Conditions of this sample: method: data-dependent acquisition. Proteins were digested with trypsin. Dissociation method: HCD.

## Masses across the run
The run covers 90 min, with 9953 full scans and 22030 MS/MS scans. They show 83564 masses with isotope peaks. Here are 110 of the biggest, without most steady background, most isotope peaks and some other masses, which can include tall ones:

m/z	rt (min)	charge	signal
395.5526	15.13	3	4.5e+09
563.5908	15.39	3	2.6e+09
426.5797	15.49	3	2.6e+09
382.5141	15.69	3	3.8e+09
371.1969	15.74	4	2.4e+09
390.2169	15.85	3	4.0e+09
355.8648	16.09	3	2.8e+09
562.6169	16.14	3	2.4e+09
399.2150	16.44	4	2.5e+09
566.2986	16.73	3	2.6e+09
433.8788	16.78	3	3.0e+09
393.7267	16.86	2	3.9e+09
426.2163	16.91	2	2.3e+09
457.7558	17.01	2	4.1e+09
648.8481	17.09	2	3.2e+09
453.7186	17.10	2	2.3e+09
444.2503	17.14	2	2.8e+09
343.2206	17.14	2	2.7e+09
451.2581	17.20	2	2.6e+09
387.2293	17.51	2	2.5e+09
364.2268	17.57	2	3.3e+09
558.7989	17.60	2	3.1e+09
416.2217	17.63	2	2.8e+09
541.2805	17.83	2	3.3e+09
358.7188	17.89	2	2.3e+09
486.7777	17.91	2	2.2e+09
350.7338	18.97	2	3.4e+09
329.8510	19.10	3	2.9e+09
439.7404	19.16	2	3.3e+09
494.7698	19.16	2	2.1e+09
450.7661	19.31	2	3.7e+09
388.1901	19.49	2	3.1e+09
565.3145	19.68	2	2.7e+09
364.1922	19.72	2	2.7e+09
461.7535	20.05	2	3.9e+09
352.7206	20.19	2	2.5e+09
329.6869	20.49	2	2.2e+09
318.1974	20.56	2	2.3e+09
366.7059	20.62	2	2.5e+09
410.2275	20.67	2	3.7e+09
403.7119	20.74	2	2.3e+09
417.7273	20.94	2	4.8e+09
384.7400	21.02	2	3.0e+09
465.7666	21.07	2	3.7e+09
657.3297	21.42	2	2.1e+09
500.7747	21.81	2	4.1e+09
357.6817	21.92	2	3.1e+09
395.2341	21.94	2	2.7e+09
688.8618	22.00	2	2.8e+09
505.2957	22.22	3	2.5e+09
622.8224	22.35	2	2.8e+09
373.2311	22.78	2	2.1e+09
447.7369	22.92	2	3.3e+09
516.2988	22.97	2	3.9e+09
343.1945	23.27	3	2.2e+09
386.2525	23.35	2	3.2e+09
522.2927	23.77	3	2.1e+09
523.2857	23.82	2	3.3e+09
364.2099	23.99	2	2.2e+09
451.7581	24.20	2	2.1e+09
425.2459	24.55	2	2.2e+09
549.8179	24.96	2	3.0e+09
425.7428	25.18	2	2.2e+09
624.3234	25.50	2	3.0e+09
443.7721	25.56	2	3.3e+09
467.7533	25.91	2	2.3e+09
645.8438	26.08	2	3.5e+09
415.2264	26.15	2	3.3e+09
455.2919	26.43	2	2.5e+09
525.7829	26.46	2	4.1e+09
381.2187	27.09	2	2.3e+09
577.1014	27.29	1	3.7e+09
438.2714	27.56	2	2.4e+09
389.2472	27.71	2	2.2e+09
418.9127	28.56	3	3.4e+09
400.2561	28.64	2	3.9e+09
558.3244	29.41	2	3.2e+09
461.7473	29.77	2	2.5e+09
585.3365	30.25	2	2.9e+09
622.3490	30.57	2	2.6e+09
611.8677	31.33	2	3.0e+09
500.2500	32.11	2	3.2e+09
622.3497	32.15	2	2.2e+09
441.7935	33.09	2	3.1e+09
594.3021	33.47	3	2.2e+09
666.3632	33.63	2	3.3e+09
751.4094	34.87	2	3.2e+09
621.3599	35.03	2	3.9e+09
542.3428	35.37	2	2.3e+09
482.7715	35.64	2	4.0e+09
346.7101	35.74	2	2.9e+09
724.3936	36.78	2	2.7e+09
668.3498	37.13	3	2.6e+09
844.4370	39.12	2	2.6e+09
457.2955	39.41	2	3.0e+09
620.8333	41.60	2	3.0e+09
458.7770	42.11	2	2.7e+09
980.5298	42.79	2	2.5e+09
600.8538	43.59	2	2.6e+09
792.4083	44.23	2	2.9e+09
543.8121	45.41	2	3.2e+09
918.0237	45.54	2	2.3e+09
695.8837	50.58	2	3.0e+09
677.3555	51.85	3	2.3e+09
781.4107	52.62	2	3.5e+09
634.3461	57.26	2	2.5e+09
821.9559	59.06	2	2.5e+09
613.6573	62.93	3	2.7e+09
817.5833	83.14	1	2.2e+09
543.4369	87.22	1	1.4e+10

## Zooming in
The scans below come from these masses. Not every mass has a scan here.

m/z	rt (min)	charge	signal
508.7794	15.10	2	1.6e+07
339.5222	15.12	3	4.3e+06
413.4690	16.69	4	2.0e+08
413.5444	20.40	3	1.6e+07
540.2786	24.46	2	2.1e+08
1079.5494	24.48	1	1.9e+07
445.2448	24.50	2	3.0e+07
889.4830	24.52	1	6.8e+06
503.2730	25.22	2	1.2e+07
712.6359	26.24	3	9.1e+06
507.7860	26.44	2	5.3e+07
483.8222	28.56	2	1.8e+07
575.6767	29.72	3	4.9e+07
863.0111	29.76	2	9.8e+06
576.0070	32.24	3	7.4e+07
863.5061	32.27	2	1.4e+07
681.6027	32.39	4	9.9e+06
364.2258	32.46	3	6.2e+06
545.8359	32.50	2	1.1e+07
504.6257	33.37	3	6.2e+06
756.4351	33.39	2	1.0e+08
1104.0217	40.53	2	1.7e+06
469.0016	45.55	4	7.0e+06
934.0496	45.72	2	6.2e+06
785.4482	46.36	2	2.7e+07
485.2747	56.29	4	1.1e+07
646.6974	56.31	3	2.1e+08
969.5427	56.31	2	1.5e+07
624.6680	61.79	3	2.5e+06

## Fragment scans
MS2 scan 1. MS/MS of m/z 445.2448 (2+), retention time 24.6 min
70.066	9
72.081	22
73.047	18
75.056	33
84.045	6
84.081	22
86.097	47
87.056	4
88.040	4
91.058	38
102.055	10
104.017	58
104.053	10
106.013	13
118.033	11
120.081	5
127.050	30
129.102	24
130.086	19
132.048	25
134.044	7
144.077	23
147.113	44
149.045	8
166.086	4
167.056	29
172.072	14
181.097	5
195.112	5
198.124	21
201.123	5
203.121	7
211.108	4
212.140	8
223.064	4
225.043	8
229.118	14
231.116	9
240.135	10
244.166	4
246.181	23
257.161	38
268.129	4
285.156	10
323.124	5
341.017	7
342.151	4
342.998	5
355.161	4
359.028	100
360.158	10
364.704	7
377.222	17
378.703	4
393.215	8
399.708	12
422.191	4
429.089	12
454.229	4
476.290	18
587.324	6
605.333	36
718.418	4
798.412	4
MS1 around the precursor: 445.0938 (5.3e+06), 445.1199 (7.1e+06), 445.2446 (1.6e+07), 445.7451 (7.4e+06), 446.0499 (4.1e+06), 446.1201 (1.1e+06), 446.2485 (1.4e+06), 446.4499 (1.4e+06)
Annotation:
y1 +K: 147.113
y2 +V: 246.181
y3 +M: 377.222
y4 +V: 476.290
y5 +E: 605.333
y6 +L: 718.418
b1 +[Carbamidomethyl]-N: 172.072
b2 +L: 285.156
y1-18: 129.102
y1-17: 130.086
y5-18: 587.324
b2-17: 268.129
a1: 144.077
a2: 257.161
internal EVM-18: 342.151
internal EVM: 360.158
immonium V: 72.081
immonium E-18: 84.045
immonium K-17: 84.081
immonium L/I: 86.097
immonium N: 87.056
immonium E: 102.055
immonium M: 104.053
Matches:
- [Carbamidomethyl]-NLEVMVK (prob. 0.85)

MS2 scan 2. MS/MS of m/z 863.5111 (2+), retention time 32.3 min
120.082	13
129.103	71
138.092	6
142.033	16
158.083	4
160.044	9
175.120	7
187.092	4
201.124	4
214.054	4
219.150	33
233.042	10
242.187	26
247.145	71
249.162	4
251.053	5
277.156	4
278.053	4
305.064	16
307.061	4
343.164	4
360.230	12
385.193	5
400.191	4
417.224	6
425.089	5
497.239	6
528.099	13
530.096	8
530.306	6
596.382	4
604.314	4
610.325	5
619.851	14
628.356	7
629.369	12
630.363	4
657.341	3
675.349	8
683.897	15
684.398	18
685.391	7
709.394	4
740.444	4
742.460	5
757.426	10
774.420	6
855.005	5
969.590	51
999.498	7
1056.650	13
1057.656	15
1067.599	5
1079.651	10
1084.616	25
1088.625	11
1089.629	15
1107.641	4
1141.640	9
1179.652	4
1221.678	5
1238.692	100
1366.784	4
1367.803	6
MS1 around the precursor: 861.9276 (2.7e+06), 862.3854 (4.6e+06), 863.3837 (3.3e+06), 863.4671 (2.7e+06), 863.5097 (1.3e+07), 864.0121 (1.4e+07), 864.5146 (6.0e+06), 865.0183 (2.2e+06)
Annotation:
y1 +R: 175.120
y3 +NQ: 417.224
y4 +I: 530.306
y5 +V: 629.369
y6 +I: 742.460
y9 +NGK[Carbamyl]: 1084.616
y10 +G: 1141.640
y11 +P: 1238.692
y11(2+): 619.851
y12 +K: 1366.784
y12(2+): 683.897
y13(2+) +I: 740.444
b2 +VF: 247.145
b3 +I: 360.230
y3-17: 400.191
y9-17: 1067.599
y11-17: 1221.678
b10-18: 1079.651
a2: 219.150
precursor-17(2+): 855.005
internal IK: 242.187
immonium F: 120.082
y12(2+) 13C: 684.398
Matches:
- VFIKPGNGK[Carbamyl]IVINQR (prob. 0.65)

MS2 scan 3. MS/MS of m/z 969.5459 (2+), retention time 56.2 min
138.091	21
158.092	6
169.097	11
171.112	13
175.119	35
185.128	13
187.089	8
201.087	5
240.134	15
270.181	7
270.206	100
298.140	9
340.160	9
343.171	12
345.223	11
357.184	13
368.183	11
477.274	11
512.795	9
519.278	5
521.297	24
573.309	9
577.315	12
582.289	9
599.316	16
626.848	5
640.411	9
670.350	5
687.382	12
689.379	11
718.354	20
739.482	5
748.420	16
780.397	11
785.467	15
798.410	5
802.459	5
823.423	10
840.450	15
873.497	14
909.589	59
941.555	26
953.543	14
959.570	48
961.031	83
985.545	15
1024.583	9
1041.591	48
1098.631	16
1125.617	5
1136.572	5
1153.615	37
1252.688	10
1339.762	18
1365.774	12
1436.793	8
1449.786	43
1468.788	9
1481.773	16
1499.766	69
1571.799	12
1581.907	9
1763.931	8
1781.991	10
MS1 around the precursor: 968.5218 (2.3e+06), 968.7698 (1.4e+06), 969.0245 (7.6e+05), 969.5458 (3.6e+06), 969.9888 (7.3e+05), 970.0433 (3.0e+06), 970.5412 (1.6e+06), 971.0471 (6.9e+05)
Annotation:
y1 +R: 175.119
y6: 573.309
y8 +VL: 785.467
y10 +AE: 985.545
y11 +L: 1098.631
y13 +AK[Acetyl]: 1339.762
y14 +E: 1468.788
y15 +L: 1581.907
y17 +AE: 1781.991
b3 +RAE: 357.184
b5 +LE: 599.316
b6 +A: 670.350
b7 +K[Acetyl]: 840.450
b8 +L: 953.543
b9 +A: 1024.583
b9(2+): 512.795
b10 +E: 1153.615
b10(2+): 577.315
b11 +V: 1252.688
b11(2+): 626.848
b12 +L: 1365.774
b13 +A: 1436.793
b17: 1763.931
y1-17: 158.092
y3-17: 343.171
b3-17: 340.160
b5-17: 582.289
b7-17: 823.423
b17-18(2+): 873.497
precursor-17(2+): 961.031
Matches:
- RAELEAK[Acetyl]LAEVLAAANAR (prob. 0.90)

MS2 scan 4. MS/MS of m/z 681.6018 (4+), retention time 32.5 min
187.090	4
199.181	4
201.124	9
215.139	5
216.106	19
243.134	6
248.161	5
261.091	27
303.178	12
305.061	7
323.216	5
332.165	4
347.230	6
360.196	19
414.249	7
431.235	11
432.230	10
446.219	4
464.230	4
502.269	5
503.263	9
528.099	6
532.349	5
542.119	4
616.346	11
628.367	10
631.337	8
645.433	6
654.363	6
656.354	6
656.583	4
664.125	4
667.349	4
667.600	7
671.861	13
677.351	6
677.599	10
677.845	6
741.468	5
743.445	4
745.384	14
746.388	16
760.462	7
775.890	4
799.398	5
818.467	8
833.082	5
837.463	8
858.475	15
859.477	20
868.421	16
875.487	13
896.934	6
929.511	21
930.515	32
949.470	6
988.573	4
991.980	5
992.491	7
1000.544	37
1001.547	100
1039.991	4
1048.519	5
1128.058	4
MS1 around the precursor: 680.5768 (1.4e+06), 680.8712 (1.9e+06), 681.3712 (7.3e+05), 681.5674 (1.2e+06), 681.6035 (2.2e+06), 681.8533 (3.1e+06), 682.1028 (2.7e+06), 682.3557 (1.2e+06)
Annotation:
y2 +TK: 248.161
y3 +V: 347.230
y4 +K[Carbamidomethyl]: 532.349
y5 +L: 645.433
y5(2+): 323.216
y6 +D: 760.462
y7 +D: 875.487
y8 +I: 988.573
y14(2+): 799.398
y18(2+): 991.980
y19(2+) +I: 1048.519
b6: 628.367
b17(2+): 868.421
b20(2+) +IDD: 1039.991
precursor-17(4+): 677.351
precursor-17(4+) 13C: 677.599
precursor-17(4+) 13C2: 677.845
Matches:
- KVLESAIANAEHNDGADIDDLK[Carbamidomethyl]VTK (prob. 0.40)

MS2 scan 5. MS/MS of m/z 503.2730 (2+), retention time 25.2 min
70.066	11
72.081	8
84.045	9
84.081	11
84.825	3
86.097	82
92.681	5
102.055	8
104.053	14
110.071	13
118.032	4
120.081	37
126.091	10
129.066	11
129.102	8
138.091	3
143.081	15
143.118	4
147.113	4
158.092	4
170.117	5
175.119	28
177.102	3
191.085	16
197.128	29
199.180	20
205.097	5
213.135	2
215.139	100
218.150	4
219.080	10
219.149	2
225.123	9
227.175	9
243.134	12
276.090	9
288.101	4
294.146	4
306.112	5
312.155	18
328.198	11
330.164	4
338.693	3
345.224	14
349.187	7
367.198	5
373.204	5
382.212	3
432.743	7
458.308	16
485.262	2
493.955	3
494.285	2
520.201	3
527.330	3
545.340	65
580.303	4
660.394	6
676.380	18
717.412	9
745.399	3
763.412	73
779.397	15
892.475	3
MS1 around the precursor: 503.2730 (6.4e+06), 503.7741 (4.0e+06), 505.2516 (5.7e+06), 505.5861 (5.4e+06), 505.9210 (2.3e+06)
Annotation:
y1 +R: 175.119
y2 +K[Acetyl]: 345.224
y3 +I: 458.308
y4 +S: 545.340
y5 +M: 676.380
y5(2+): 338.693
y6 +S: 763.412
y6(2+): 382.212
b2 +EI: 243.134
b3 +S: 330.164
y1-17: 158.092
y2-17: 328.198
y4-18: 527.330
y6-18: 745.399
y6-18(2+): 373.204
b2-18: 225.123
b3-18: 312.155
a1: 102.055
a2: 215.139
internal SM-28: 191.085
internal SM: 219.080
internal SMS-18: 288.101
internal SMS: 306.112
immonium E-18: 84.045
immonium L/I: 86.097
immonium M: 104.053
immonium K(ac)-17: 126.091
immonium K(ac): 143.118
Matches:
- EISMSIK[Acetyl]R (prob. 0.90)

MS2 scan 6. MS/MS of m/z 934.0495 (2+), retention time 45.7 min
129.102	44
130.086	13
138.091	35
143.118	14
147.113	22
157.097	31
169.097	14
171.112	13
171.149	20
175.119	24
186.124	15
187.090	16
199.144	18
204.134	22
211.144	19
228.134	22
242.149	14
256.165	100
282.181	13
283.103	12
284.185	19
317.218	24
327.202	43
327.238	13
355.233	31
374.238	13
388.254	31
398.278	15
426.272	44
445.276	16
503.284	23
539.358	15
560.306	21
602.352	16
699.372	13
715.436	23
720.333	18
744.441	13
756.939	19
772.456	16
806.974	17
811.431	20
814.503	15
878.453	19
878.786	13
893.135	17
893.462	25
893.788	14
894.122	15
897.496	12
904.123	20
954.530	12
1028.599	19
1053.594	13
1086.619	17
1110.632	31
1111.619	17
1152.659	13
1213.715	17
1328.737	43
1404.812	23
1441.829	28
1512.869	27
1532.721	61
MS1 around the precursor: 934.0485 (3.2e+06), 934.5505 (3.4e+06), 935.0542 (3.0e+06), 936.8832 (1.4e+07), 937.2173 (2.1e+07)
Annotation:
y1 +K: 147.113
y3 +GL: 317.218
y4 +A: 388.254
y5 +D: 503.284
y6 +V: 602.352
y7 +L: 715.436
y8 +V: 814.503
y10 +DV: 1028.599
y11 +K[Carbamidomethyl]: 1213.715
y12 +D: 1328.737
y13 +I: 1441.829
y14 +A: 1512.869
y14(2+): 756.939
b2 +GV: 157.097
b3 +V: 256.165
b4 +V: 355.233
b5 +A: 426.272
b6 +I: 539.358
b9 +DK[Carbamidomethyl]D: 954.530
b10 +V: 1053.594
b11 +V: 1152.659
y1-17: 130.086
a2: 129.102
a4: 327.238
a5: 398.278
internal VA-28: 143.118
internal VA: 171.112
internal VV-28: 171.149
internal VV: 199.144
internal AGL: 242.149
Matches:
- GVVVAIDK[Carbamidomethyl]DVVLVDAGLK (prob. 0.70)

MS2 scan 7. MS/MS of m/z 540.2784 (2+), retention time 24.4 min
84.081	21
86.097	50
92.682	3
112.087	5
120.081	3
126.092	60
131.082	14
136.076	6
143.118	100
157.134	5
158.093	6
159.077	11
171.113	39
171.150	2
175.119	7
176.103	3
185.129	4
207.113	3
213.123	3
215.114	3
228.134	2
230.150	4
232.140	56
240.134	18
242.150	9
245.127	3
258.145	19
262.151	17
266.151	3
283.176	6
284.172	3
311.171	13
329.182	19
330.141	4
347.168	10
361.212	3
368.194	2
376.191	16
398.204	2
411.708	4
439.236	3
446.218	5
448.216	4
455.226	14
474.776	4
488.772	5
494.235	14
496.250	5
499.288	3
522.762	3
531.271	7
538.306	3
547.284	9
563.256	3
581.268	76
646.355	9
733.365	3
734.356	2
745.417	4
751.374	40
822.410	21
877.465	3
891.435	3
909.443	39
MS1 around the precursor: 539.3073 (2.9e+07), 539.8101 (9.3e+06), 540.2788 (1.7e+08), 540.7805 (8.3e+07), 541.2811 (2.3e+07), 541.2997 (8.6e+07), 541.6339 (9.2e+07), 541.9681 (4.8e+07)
Annotation:
y1 +R: 175.119
y2 +G: 232.140
y3 +D: 347.168
y4 +F: 494.235
y5 +S: 581.268
y6 +K[Acetyl]: 751.374
y6(2+): 376.191
y7 +A: 822.410
y7(2+): 411.708
y8 +S: 909.443
y8(2+): 455.226
b2 +GL: 171.113
b3 +S: 258.145
b4 +A: 329.182
b5 +K[Acetyl]: 499.288
y1-17: 158.093
y2-17: 215.114
y3-17: 330.141
y5-18: 563.256
y6-18: 733.365
y8-18: 891.435
y8-18(2+): 446.218
b3-18: 240.134
b4-18: 311.171
a2: 143.118
a3: 230.150
precursor-18(2+): 531.271
internal SA-28: 131.082
internal SA: 159.077
internal AK[Acetyl]: 242.150
immonium L/I: 86.097
immonium R-17: 112.087
immonium F: 120.081
immonium K(ac)-17: 126.092
Matches:
- GLSAK[Acetyl]SFDGR (prob. 0.90)

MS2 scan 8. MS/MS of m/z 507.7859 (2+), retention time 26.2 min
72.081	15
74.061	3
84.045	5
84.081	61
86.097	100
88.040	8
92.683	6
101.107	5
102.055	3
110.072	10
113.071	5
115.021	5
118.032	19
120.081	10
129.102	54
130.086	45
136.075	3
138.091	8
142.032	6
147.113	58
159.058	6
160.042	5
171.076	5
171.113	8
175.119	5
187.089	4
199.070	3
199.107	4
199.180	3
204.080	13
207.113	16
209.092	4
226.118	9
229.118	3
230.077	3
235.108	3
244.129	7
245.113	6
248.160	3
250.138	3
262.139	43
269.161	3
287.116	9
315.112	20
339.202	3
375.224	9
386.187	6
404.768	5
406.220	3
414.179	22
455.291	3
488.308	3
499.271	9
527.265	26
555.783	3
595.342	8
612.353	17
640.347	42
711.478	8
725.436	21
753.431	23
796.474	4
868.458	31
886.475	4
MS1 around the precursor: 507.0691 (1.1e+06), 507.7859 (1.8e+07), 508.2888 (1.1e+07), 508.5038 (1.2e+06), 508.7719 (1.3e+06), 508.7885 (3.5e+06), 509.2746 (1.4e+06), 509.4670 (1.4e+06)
Annotation: nothing assigned
Matches: not identified

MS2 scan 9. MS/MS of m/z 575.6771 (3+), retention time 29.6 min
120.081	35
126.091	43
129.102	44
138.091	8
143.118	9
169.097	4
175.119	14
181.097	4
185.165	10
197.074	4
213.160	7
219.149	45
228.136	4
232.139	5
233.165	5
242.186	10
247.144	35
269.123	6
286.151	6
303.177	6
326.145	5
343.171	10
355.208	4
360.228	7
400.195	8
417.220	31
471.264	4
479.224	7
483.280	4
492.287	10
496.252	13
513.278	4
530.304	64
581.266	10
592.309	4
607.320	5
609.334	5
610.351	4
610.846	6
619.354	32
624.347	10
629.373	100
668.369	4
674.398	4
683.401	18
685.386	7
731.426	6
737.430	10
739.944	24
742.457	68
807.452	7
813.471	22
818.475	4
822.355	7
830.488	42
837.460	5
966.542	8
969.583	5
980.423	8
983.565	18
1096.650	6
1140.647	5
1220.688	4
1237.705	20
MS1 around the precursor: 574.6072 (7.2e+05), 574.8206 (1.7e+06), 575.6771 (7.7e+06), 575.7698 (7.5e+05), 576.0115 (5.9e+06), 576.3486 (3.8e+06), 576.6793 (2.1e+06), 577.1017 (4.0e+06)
Annotation:
y1 +R: 175.119
y2 +Q: 303.177
y3 +N: 417.220
y4 +I: 530.304
y5 +V: 629.373
y6 +I: 742.457
y8 +GK[Acetyl]: 969.583
y10 +GN: 1140.647
y11 +P: 1237.705
y11(2+): 619.354
y12(2+) +K: 683.401
y13(2+) +I: 739.944
b2 +VF: 247.144
b3 +I: 360.228
b9: 983.565
b9(2+): 492.287
b10 +I: 1096.650
y2-17: 286.151
y3-17: 400.195
y4-17: 513.278
y11-17(2+): 610.846
y13-17(2+): 731.426
b9-17: 966.542
b9-18(2+): 483.280
a2: 219.149
internal IV-28: 185.165
internal IV: 213.160
internal GK[Acetyl]: 228.136
internal IK: 242.186
internal PGN: 269.123
internal PGNG: 326.145
internal PGNGK[Acetyl]: 496.252
internal PGNGK[Acetyl]I: 609.334
immonium F: 120.081
immonium K(ac)-17: 126.091
immonium K(ac): 143.118
Matches:
- VFIKPGNGK[Acetyl]IVINQR (prob. 0.85)

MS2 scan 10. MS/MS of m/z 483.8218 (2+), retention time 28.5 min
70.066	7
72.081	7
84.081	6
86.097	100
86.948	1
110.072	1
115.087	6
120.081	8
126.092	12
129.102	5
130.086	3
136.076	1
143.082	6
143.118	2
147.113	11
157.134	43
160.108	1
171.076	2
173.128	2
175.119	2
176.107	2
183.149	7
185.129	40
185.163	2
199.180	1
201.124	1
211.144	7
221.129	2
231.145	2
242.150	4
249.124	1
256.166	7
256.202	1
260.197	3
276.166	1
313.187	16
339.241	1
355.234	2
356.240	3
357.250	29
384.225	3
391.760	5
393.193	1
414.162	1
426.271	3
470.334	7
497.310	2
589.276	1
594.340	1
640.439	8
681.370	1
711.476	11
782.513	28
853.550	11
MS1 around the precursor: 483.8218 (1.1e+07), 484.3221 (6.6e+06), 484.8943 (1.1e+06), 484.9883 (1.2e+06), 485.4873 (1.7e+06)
Annotation:
y1 +K: 147.113
y2 +I: 260.197
y3 +P: 357.250
y4 +L: 470.334
y5 +K[Acetyl]: 640.439
y6 +A: 711.476
y6(2+): 356.240
y7 +A: 782.513
y7(2+): 391.760
y8 +A: 853.550
b2 +LA: 185.129
b3 +A: 256.166
b5 +AK[Acetyl]: 497.310
y1-18: 129.102
y1-17: 130.086
y3-18: 339.241
a2: 157.134
internal AA-28: 115.087
internal AA: 143.082
internal LP-28: 183.149
internal LP: 211.144
internal AK[Acetyl]: 242.150
internal AAK[Acetyl]: 313.187
internal AK[Acetyl]L: 355.234
internal AAAK[Acetyl]: 384.225
internal AAK[Acetyl]L: 426.271
immonium P: 70.066
immonium K-17: 84.081
immonium L/I: 86.097
immonium K(ac)-17: 126.092
immonium K(ac): 143.118
Matches:
- LAAAK[Acetyl]LPIK (prob. 0.90)

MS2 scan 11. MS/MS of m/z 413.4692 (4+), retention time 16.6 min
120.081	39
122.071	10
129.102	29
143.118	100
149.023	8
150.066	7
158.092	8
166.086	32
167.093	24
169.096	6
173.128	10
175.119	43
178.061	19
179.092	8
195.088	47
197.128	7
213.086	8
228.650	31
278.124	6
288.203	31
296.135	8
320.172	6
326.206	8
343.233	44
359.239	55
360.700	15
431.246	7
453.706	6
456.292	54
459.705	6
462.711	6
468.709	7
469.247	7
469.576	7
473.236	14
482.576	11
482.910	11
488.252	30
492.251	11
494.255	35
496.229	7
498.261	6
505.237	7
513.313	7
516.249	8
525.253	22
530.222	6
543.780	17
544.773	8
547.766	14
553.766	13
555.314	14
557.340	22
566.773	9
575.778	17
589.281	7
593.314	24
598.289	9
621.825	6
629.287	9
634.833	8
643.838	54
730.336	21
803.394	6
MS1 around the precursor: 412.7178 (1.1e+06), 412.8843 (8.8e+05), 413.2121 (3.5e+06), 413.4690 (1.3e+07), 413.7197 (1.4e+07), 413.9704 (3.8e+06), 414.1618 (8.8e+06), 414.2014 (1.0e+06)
Annotation:
y1 +R: 175.119
y2 +I: 288.203
y3 +A: 359.239
y4 +P: 456.292
y4(2+): 228.650
y5 +T: 557.340
y9(2+): 543.780
y10(2+) +V: 593.314
y11(2+) +T: 643.838
y13(3+) +GH: 494.255
b9(2+): 547.766
b10(2+) +T: 598.289
y1-17: 158.092
y11-18(2+): 634.833
b10-18(2+): 589.281
a1: 143.118
internal GH-28: 167.093
internal PA: 169.096
internal GH: 195.088
internal GHT-18: 278.124
internal GHT: 296.135
internal ERED: 530.222
Matches:
- [Carbamidomethyl]-IGHTVEREDTPAIR (prob. 0.40)
- IGH[Carbamidomethyl]TVEREDTPAIR (prob. 0.35)
The peaks do not settle the modification site.

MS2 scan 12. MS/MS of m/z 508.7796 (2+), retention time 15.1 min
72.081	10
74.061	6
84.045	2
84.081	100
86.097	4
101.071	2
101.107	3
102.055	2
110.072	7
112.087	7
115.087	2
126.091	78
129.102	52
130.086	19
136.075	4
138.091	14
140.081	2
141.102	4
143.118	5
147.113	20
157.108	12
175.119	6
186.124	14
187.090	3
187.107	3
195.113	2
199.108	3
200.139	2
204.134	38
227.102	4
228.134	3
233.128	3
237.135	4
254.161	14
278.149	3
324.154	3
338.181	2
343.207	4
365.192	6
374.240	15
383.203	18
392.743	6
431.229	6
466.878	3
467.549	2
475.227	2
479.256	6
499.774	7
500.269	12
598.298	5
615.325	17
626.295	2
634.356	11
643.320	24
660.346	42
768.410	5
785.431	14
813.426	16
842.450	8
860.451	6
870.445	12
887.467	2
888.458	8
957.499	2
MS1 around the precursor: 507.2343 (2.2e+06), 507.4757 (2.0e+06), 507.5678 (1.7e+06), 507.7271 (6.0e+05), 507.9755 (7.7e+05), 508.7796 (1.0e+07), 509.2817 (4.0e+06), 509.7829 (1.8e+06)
Annotation:
y1 +K: 147.113
y2 +G: 204.134
y3 +K[Acetyl]: 374.240
y5 +PY: 634.356
y7 +PE: 860.451
b2 +RP: 254.161
b3 +E: 383.203
b5 +PY: 643.320
b6 +K[Acetyl]: 813.426
b7 +G: 870.445
y1-18: 129.102
y1-17: 130.086
y2-18: 186.124
y2-17: 187.107
b2-17: 237.135
b3-18: 365.192
b5-17: 626.295
a5: 615.325
a6: 785.431
a7: 842.450
precursor-18(2+): 499.774
precursor-17(2+): 500.269
internal PEP: 324.154
internal PYK[Acetyl]: 431.229
immonium E-18: 84.045
immonium K-17: 84.081
immonium K: 101.107
immonium E: 102.055
immonium R-17: 112.087
immonium K(ac)-17: 126.091
immonium Y: 136.075
immonium K(ac): 143.118
Matches:
- RPEPYK[Acetyl]GK (prob. 0.90)

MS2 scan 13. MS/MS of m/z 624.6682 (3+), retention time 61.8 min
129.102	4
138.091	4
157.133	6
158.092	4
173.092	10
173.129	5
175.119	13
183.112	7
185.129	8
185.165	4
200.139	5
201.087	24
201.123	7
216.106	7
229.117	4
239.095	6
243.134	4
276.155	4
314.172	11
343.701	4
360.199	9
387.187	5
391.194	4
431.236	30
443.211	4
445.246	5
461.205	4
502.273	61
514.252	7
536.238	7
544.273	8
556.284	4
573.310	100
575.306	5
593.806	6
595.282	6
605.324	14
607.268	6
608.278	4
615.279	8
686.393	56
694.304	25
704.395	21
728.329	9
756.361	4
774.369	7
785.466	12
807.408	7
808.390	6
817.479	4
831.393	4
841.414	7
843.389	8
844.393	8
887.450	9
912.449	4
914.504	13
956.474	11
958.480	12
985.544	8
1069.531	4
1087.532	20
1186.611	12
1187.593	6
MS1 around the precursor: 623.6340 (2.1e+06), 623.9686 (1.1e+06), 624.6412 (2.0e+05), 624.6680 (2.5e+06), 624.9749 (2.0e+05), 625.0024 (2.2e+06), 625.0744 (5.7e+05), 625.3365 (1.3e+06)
Annotation: nothing assigned
Matches: unknown

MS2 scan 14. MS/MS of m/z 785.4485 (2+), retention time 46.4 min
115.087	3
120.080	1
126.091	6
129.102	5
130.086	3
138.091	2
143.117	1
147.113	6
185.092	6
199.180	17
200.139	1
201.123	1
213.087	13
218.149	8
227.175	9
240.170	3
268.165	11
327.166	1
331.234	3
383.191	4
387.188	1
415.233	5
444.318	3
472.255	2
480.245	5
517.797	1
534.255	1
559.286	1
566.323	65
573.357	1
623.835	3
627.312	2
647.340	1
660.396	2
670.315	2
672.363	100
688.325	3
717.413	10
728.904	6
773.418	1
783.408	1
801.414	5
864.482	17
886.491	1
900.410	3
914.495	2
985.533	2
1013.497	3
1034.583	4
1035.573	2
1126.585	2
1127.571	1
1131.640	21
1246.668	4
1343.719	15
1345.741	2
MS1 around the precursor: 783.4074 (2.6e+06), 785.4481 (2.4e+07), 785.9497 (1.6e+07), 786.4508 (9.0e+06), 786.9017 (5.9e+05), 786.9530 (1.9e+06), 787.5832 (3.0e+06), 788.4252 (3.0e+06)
Annotation:
y1 +K: 147.113
y2 +A: 218.149
y3 +L: 331.234
y4 +L: 444.318
y5 +E: 573.357
y6 +S: 660.396
y7 +G: 717.413
y8 +F: 864.482
y9 +K[Acetyl]: 1034.583
y9(2+): 517.797
y10 +P: 1131.640
y10(2+): 566.323
y11 +D: 1246.668
y11(2+): 623.835
y12 +P: 1343.719
y12(2+): 672.363
y13(2+) +L: 728.904
b2 +IL: 227.175
b10: 1126.585
y1-18: 129.102
y1-17: 130.086
y2-18: 200.139
y2-17: 201.123
a2: 199.180
internal PD-28: 185.092
internal PD: 213.087
internal PK[Acetyl]-28: 240.170
internal PK[Acetyl]: 268.165
internal DPK[Acetyl]: 383.191
internal GSEL: 387.188
internal PK[Acetyl]F: 415.233
internal PK[Acetyl]FG: 472.255
internal PDPK[Acetyl]: 480.245
internal PK[Acetyl]FGS: 559.286
internal PDPK[Acetyl]F: 627.312
internal PK[Acetyl]FGSE: 688.325
immonium F: 120.080
immonium K(ac)-17: 126.091
immonium K(ac): 143.117
Matches:
- ILPDPK[Acetyl]FGSELLAK (prob. 0.90)

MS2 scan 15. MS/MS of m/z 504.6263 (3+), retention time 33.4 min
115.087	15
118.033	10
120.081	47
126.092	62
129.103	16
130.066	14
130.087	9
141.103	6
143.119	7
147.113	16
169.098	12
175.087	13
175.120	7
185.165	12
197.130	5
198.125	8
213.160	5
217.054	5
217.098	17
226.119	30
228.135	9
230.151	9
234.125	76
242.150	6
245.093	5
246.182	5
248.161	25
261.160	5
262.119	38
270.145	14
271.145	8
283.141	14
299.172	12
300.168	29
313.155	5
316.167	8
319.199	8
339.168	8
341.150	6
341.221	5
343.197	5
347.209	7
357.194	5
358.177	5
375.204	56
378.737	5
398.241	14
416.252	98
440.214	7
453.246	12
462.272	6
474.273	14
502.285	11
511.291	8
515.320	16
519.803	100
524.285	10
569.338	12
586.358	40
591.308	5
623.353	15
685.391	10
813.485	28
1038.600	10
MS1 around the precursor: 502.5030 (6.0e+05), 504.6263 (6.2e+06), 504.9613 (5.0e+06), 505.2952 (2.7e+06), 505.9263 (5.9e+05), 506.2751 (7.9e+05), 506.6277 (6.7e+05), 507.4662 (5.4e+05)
Annotation:
y1 +K: 147.113
y2 +T: 248.161
y3 +A: 319.199
y4 +P: 416.252
y5 +V: 515.320
y6 +A: 586.358
y7(2+) +K[Acetyl]: 378.737
y8 +G: 813.485
y10 +PQ: 1038.600
y10(2+): 519.803
y11(2+) +V: 569.338
b2 +NF: 262.119
b3 +L: 375.204
b4 +V: 474.273
y1-18: 129.103
y1-17: 130.087
y2-18: 230.151
y4-18: 398.241
y9-18(2+): 462.272
y10-17(2+): 511.291
b2-17: 245.093
b3-18: 357.194
b3-17: 358.177
a2: 234.125
a3: 347.209
internal PA-28: 141.103
internal PA: 169.098
internal LV-28: 185.165
internal VP: 197.130
internal PQ-28: 198.125
internal LV: 213.160
internal PQ: 226.119
internal GK[Acetyl]: 228.135
internal K[Acetyl]A: 242.150
internal FL: 261.160
internal PAT: 270.145
internal PQG: 283.141
internal GK[Acetyl]A: 299.172
internal K[Acetyl]AV: 341.221
internal PQGK[Acetyl]: 453.246
internal PQGK[Acetyl]A: 524.285
internal PQGK[Acetyl]AV: 623.353
immonium F: 120.081
immonium K(ac)-17: 126.092
immonium K(ac): 143.119
Matches:
- NFLVPQGK[Acetyl]AVPATK (prob. 0.90)

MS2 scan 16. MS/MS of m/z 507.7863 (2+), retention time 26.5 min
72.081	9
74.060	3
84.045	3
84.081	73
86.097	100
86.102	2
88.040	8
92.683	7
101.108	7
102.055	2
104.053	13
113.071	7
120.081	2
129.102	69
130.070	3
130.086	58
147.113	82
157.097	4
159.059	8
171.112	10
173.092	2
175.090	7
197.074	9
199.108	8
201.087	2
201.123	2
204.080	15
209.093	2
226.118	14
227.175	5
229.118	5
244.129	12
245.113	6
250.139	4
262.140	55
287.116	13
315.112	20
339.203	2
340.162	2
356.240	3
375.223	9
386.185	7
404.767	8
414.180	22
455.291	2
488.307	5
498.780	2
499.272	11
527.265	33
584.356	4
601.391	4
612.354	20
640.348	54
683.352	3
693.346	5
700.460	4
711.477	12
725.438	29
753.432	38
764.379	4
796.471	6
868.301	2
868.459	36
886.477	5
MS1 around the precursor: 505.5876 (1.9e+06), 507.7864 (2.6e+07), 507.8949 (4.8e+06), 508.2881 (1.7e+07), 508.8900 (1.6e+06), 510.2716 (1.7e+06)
Annotation: nothing assigned
Matches: unidentified

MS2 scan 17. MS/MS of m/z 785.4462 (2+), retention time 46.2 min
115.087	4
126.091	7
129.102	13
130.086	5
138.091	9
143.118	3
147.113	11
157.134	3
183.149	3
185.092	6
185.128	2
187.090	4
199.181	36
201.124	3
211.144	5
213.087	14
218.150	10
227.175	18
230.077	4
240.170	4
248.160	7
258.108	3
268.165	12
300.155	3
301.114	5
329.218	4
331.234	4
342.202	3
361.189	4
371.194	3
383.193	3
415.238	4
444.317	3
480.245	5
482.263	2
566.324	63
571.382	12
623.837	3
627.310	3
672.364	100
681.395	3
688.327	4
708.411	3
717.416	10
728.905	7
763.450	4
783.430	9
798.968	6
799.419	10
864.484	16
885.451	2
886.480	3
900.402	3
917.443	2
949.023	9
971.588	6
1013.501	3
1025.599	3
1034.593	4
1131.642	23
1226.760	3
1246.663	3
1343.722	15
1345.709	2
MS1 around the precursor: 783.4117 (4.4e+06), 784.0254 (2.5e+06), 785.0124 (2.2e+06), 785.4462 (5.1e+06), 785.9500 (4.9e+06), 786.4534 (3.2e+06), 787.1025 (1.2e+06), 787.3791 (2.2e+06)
Same precursor as scan 14 and at about the same time. Recurring here: that scan's y9, y10, y10(2+), y11, y11(2+), y12, y12(2+) and y13(2+).
Annotation:
y1 +K: 147.113
y2 +A: 218.150
y3 +L: 331.234
y4 +L: 444.317
y7 +GSE: 717.416
y8 +F: 864.484
y9 +K[Acetyl]: 1034.593
y10 +P: 1131.642
y10(2+): 566.324
y11 +D: 1246.663
y11(2+): 623.837
y12 +P: 1343.722
y12(2+): 672.364
y13(2+) +L: 728.905
b2 +IL: 227.175
y1-18: 129.102
y1-17: 130.086
y2-17: 201.124
a2: 199.181
internal LA-28: 157.134
internal LP-28: 183.149
internal PD-28: 185.092
internal LA: 185.128
internal LP: 211.144
internal PD: 213.087
internal PK[Acetyl]-28: 240.170
internal PK[Acetyl]: 268.165
internal DPK[Acetyl]: 383.193
internal PDPK[Acetyl]: 480.245
internal PDPK[Acetyl]F: 627.310
internal PK[Acetyl]FGSE: 688.327
immonium K(ac)-17: 126.091
immonium K(ac): 143.118
Matches:
- ILPDPK[Acetyl]FGSELLAK (prob. 0.90)

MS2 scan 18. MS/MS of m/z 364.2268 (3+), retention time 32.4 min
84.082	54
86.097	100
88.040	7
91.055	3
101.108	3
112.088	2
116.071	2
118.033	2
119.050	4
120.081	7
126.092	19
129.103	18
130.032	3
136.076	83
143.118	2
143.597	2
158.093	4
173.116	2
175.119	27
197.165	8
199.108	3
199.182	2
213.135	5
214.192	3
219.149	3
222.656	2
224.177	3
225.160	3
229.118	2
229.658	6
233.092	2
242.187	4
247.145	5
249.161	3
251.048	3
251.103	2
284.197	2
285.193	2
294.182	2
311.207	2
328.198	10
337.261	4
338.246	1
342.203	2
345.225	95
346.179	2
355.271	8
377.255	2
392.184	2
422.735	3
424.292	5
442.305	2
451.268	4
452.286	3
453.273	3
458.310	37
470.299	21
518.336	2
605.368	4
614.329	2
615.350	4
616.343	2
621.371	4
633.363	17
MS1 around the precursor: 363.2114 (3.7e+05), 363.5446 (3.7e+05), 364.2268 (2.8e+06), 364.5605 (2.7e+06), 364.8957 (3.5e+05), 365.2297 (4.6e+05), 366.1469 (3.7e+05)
Annotation:
y1 +R: 175.119
y2 +K[Acetyl]: 345.225
y2(2+): 173.116
y3 +L: 458.310
y3(2+): 229.658
y4 +Y: 621.371
b2 +KL: 242.187
b3 +L: 355.271
b4 +D: 470.299
b5 +Y: 633.363
y1-17: 158.093
y2-17: 328.198
b2-18: 224.177
b2-17: 225.160
b3-18: 337.261
b3-17: 338.246
b4-18: 452.286
b4-17: 453.273
b5-18: 615.350
a1: 101.108
a2: 214.192
a4: 442.305
a5: 605.368
internal LD: 229.118
internal LK[Acetyl]: 284.197
internal LLD: 342.203
internal LDY: 392.184
immonium K-17: 84.082
immonium L/I: 86.097
immonium D: 88.040
immonium R-17: 112.088
immonium K(ac)-17: 126.092
immonium Y: 136.076
immonium K(ac): 143.118
Matches:
- KLLDYLK[Acetyl]R (prob. 0.90)

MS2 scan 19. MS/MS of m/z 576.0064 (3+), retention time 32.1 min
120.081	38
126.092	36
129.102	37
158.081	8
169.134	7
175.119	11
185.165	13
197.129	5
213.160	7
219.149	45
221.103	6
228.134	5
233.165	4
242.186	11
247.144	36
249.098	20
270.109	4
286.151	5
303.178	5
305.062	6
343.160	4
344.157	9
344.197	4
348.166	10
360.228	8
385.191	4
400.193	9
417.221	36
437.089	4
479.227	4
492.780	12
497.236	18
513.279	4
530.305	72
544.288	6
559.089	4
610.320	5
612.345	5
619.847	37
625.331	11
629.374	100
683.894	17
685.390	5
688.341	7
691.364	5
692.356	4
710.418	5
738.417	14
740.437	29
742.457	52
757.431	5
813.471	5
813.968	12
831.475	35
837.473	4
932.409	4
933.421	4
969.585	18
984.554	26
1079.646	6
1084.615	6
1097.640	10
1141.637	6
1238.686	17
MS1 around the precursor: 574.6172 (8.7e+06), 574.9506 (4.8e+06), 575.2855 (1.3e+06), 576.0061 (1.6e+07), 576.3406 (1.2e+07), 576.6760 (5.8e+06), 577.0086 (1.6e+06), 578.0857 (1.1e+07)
Against scan 9, the neutral mass is about 0.99 Da heavier. Recurring here: that scan's b2, b3, y1, y2, y3, y4, y5 and y6. Shifted by that mass, divided by the ion's charge: scan 9's b9 to 984.554, b9(2+) to 492.780, b10 to 1097.640, y10 to 1141.637, y11 to 1238.686.
Annotation:
y1 +R: 175.119
y2 +Q: 303.178
y3 +N: 417.221
y4 +I: 530.305
y5 +V: 629.374
y6 +I: 742.457
y9 +NGK[Carbamyl]: 1084.615
y10 +G: 1141.637
y11 +P: 1238.686
y11(2+): 619.847
y12(2+) +K: 683.894
y13(2+) +I: 740.437
y14(2+) +F: 813.968
b2 +VF: 247.144
b3 +I: 360.228
b8: 813.471
b9 +K[Carbamyl]: 984.554
b9(2+): 492.780
b10 +I: 1097.640
y2-17: 286.151
y3-17: 400.193
y4-17: 513.279
y5-17: 612.345
b7-18: 738.417
b10-18: 1079.646
a2: 219.149
internal IV-28: 185.165
internal IV: 213.160
internal IN: 228.134
internal IK: 242.186
immonium F: 120.081
Matches:
- VFIKPGNGK[Carbamyl]IVINQR (prob. 0.90)

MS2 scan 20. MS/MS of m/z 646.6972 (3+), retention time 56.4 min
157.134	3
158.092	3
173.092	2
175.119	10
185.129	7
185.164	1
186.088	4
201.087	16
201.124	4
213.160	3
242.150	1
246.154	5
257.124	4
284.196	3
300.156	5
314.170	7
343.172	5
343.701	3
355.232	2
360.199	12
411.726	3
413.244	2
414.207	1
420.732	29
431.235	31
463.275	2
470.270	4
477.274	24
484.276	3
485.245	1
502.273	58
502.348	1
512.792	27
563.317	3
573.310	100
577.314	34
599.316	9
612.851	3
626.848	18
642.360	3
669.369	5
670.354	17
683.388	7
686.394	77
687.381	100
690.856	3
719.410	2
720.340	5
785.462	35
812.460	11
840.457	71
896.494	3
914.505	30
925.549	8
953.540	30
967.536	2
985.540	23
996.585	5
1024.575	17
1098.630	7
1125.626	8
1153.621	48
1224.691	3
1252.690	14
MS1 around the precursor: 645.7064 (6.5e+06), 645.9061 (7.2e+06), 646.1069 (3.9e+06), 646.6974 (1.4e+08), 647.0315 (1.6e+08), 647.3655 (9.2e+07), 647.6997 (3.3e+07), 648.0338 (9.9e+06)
The same neutral mass as scan 3, at another charge and at about the same time. The peaks in common include that scan's b10(2+), b11, b11(2+), y1, y6, y8, y10 and y11.
Annotation:
y1 +R: 175.119
y2 +A: 246.154
y3 +N: 360.199
y4 +A: 431.235
y5 +A: 502.273
y6 +A: 573.310
y7 +L: 686.394
y7(2+): 343.701
y8 +V: 785.462
y9 +E: 914.505
y10 +A: 985.540
y11 +L: 1098.630
b4: 470.270
b5 +E: 599.316
b6 +A: 670.354
b7 +K[Acetyl]: 840.457
b7(2+): 420.732
b8 +L: 953.540
b8(2+): 477.274
b9 +A: 1024.575
b9(2+): 512.792
b10 +E: 1153.621
b10(2+): 577.314
b11 +V: 1252.690
b11(2+): 626.848
b12(2+) +L: 683.388
y1-17: 158.092
y3-17: 343.172
y4-17: 414.207
y5-17: 485.245
y7-17: 669.369
y9-18: 896.494
y10-18: 967.536
b7-18(2+): 411.726
a6: 642.360
a7: 812.460
a8: 925.549
a9: 996.585
a10: 1125.626
a11: 1224.691
internal LA-28: 157.134
internal AE-28: 173.092
internal LA: 185.129
internal VL-28: 185.164
internal AN: 186.088
internal AE: 201.087
internal VL: 213.160
internal AK[Acetyl]: 242.150
internal AAN: 257.124
internal K[Acetyl]L: 284.196
internal AEV: 300.156
internal AEL: 314.170
internal AK[Acetyl]L: 355.232
internal LEAK[Acetyl]: 484.276
Matches:
- RAELEAK[Acetyl]LAEVLAAANAR (prob. 0.90)

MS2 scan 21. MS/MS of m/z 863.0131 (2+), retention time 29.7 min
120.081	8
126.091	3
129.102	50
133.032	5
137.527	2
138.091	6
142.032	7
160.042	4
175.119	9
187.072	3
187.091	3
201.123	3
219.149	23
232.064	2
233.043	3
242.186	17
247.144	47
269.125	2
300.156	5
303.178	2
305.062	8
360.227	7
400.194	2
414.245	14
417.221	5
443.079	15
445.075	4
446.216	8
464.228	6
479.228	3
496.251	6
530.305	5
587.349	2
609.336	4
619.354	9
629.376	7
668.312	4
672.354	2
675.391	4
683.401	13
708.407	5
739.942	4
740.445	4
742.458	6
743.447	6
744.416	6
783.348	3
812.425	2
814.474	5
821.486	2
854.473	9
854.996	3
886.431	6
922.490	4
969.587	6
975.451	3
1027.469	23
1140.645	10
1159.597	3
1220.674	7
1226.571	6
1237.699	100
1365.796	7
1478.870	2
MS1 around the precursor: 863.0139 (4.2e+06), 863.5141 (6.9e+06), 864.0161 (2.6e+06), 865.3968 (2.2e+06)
The same neutral mass as scan 9, in a different charge state and at about the same time. Recurring here: that scan's y5, y6, y8, y10, y11, y11(2+), y12(2+) and y13(2+).
Annotation:
y1 +R: 175.119
y2 +Q: 303.178
y3 +N: 417.221
y4 +I: 530.305
y5 +V: 629.376
y6 +I: 742.458
y8 +GK[Acetyl]: 969.587
y10 +GN: 1140.645
y11 +P: 1237.699
y11(2+): 619.354
y12 +K: 1365.796
y12(2+): 683.401
y13 +I: 1478.870
y13(2+): 739.942
b2 +VF: 247.144
b3 +I: 360.227
y3-17: 400.194
y11-17: 1220.674
a2: 219.149
internal IK: 242.186
internal PGN: 269.125
internal PGNGK[Acetyl]: 496.251
internal PGNGK[Acetyl]I: 609.336
immonium F: 120.081
immonium K(ac)-17: 126.091
y13(2+) 13C: 740.445
Matches:
- VFIKPGNGK[Acetyl]IVINQR (prob. 0.85)

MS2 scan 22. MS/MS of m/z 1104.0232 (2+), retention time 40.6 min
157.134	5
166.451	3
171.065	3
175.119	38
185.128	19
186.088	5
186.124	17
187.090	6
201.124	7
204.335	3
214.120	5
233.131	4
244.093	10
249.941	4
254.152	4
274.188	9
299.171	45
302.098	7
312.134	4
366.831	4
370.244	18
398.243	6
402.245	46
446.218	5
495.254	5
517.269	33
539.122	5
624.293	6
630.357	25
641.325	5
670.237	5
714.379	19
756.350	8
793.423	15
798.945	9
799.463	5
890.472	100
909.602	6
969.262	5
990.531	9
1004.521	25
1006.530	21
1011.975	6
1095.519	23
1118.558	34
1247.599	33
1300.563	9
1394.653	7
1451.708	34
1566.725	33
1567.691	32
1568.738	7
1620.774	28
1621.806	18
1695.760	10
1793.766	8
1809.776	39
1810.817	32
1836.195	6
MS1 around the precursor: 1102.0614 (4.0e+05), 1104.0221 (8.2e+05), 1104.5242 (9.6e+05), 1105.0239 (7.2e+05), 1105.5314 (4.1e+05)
Annotation:
y1 +R: 175.119
y2 +V: 274.188
y3 +Q: 402.245
y4 +D: 517.269
y5 +L: 630.357
y6 +Y: 793.423
y7 +P: 890.472
y8 +N: 1004.521
y9 +N: 1118.558
y10 +E: 1247.599
y11 +F: 1394.653
y12 +G: 1451.708
y13 +D: 1566.725
y14 +E: 1695.760
y17(2+) +NVN: 1011.975
b2 +IA: 185.128
b3 +N: 299.171
b4 +V: 398.243
b6 +NE: 641.325
b7 +D: 756.350
b5-17: 495.254
a2: 157.134
a4: 370.244
precursor-17(2+): 1095.519
internal AN: 186.088
internal NV-28: 186.124
internal NV: 214.120
internal NE: 244.093
internal EDG: 302.098
Matches:
- IANVNEDGFENNPYLDQVR (prob. 0.99)

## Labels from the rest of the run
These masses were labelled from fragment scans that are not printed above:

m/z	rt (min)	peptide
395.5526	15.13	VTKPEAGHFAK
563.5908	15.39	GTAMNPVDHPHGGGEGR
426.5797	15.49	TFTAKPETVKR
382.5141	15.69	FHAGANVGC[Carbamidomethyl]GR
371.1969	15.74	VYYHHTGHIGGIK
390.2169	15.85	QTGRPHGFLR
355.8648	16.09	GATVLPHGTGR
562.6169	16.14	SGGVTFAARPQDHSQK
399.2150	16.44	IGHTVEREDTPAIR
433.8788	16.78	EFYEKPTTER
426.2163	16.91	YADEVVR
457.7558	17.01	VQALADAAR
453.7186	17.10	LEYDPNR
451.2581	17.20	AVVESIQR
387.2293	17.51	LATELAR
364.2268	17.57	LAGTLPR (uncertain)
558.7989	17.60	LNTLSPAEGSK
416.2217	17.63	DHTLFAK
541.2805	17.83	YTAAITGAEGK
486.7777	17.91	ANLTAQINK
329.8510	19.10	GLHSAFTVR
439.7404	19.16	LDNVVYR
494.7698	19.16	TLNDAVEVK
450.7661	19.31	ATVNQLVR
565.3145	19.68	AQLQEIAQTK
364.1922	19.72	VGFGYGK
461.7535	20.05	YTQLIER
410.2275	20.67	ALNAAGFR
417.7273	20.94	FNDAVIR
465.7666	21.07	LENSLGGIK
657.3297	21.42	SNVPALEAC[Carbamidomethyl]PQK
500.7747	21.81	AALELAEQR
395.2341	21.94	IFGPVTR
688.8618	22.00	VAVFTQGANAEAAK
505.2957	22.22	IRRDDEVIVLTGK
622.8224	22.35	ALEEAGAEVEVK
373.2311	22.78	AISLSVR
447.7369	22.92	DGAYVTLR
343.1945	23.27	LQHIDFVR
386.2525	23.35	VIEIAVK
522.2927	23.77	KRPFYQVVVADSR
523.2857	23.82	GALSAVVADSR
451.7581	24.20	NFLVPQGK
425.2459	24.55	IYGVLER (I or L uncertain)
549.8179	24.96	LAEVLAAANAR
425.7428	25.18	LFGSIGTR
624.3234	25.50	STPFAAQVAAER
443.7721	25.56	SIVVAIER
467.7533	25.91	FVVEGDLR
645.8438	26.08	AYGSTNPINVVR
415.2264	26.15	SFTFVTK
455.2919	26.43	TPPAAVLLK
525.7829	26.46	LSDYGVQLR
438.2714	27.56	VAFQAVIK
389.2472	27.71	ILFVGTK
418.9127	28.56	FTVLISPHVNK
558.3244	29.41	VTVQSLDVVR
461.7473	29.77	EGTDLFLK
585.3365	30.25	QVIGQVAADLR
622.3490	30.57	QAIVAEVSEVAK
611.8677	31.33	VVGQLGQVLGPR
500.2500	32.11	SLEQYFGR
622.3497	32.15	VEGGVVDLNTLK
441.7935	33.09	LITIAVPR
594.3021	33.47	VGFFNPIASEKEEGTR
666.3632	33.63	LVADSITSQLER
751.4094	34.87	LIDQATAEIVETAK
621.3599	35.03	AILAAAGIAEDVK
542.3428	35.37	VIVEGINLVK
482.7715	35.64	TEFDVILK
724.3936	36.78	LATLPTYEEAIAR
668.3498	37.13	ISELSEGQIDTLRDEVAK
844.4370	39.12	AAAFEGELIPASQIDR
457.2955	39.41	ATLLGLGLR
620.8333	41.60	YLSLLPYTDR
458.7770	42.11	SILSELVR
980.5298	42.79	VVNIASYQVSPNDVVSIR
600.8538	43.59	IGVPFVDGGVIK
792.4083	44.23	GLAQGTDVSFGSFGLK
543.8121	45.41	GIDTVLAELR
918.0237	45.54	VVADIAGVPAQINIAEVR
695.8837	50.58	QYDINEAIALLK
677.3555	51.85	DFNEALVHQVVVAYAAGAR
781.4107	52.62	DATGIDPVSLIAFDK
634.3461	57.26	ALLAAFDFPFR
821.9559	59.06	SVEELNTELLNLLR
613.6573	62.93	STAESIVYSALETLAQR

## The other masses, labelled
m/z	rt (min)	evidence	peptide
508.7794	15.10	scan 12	RPEPYK[Acetyl]GK
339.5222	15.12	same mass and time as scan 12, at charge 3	RPEPYK[Acetyl]GK
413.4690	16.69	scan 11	[Carbamidomethyl]-IGHTVEREDTPAIR (only a guess)
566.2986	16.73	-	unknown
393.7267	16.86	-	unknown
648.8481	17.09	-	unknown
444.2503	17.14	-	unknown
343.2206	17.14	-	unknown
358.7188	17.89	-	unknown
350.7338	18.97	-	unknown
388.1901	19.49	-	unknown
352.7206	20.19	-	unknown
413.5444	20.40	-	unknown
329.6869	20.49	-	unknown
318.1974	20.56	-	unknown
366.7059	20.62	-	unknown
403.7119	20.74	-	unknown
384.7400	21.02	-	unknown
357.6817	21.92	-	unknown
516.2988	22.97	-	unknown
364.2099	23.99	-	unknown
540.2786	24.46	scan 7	GLSAK[Acetyl]SFDGR
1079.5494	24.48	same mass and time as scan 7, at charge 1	GLSAK[Acetyl]SFDGR
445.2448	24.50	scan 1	[Carbamidomethyl]-NLEVMVK
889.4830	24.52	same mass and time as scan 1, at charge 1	[Carbamidomethyl]-NLEVMVK
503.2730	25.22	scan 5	EISMSIK[Acetyl]R
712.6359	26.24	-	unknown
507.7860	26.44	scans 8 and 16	unknown
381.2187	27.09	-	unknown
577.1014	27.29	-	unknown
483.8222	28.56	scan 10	LAAAK[Acetyl]LPIK
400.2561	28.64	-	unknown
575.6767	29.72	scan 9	VFIKPGNGK[Acetyl]IVINQR
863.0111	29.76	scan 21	VFIKPGNGK[Acetyl]IVINQR
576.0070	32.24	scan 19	VFIKPGNGK[Carbamyl]IVINQR
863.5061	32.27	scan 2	VFIKPGNGK[Carbamyl]IVINQR (uncertain)
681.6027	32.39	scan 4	KVLESAIANAEHNDGADIDDLK[Carbamidomethyl]VTK (only a guess)
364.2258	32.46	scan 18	KLLDYLK[Acetyl]R
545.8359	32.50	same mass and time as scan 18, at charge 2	KLLDYLK[Acetyl]R
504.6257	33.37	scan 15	NFLVPQGK[Acetyl]AVPATK
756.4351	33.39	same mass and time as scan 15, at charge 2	NFLVPQGK[Acetyl]AVPATK
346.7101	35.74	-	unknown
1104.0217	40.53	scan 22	IANVNEDGFENNPYLDQVR
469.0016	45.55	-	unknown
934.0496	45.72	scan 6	GVVVAIDK[Carbamidomethyl]DVVLVDAGLK (uncertain)
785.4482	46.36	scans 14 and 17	ILPDPK[Acetyl]FGSELLAK
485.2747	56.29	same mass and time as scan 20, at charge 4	RAELEAK[Acetyl]LAEVLAAANAR
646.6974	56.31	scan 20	RAELEAK[Acetyl]LAEVLAAANAR
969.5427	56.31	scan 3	RAELEAK[Acetyl]LAEVLAAANAR
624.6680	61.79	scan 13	unknown
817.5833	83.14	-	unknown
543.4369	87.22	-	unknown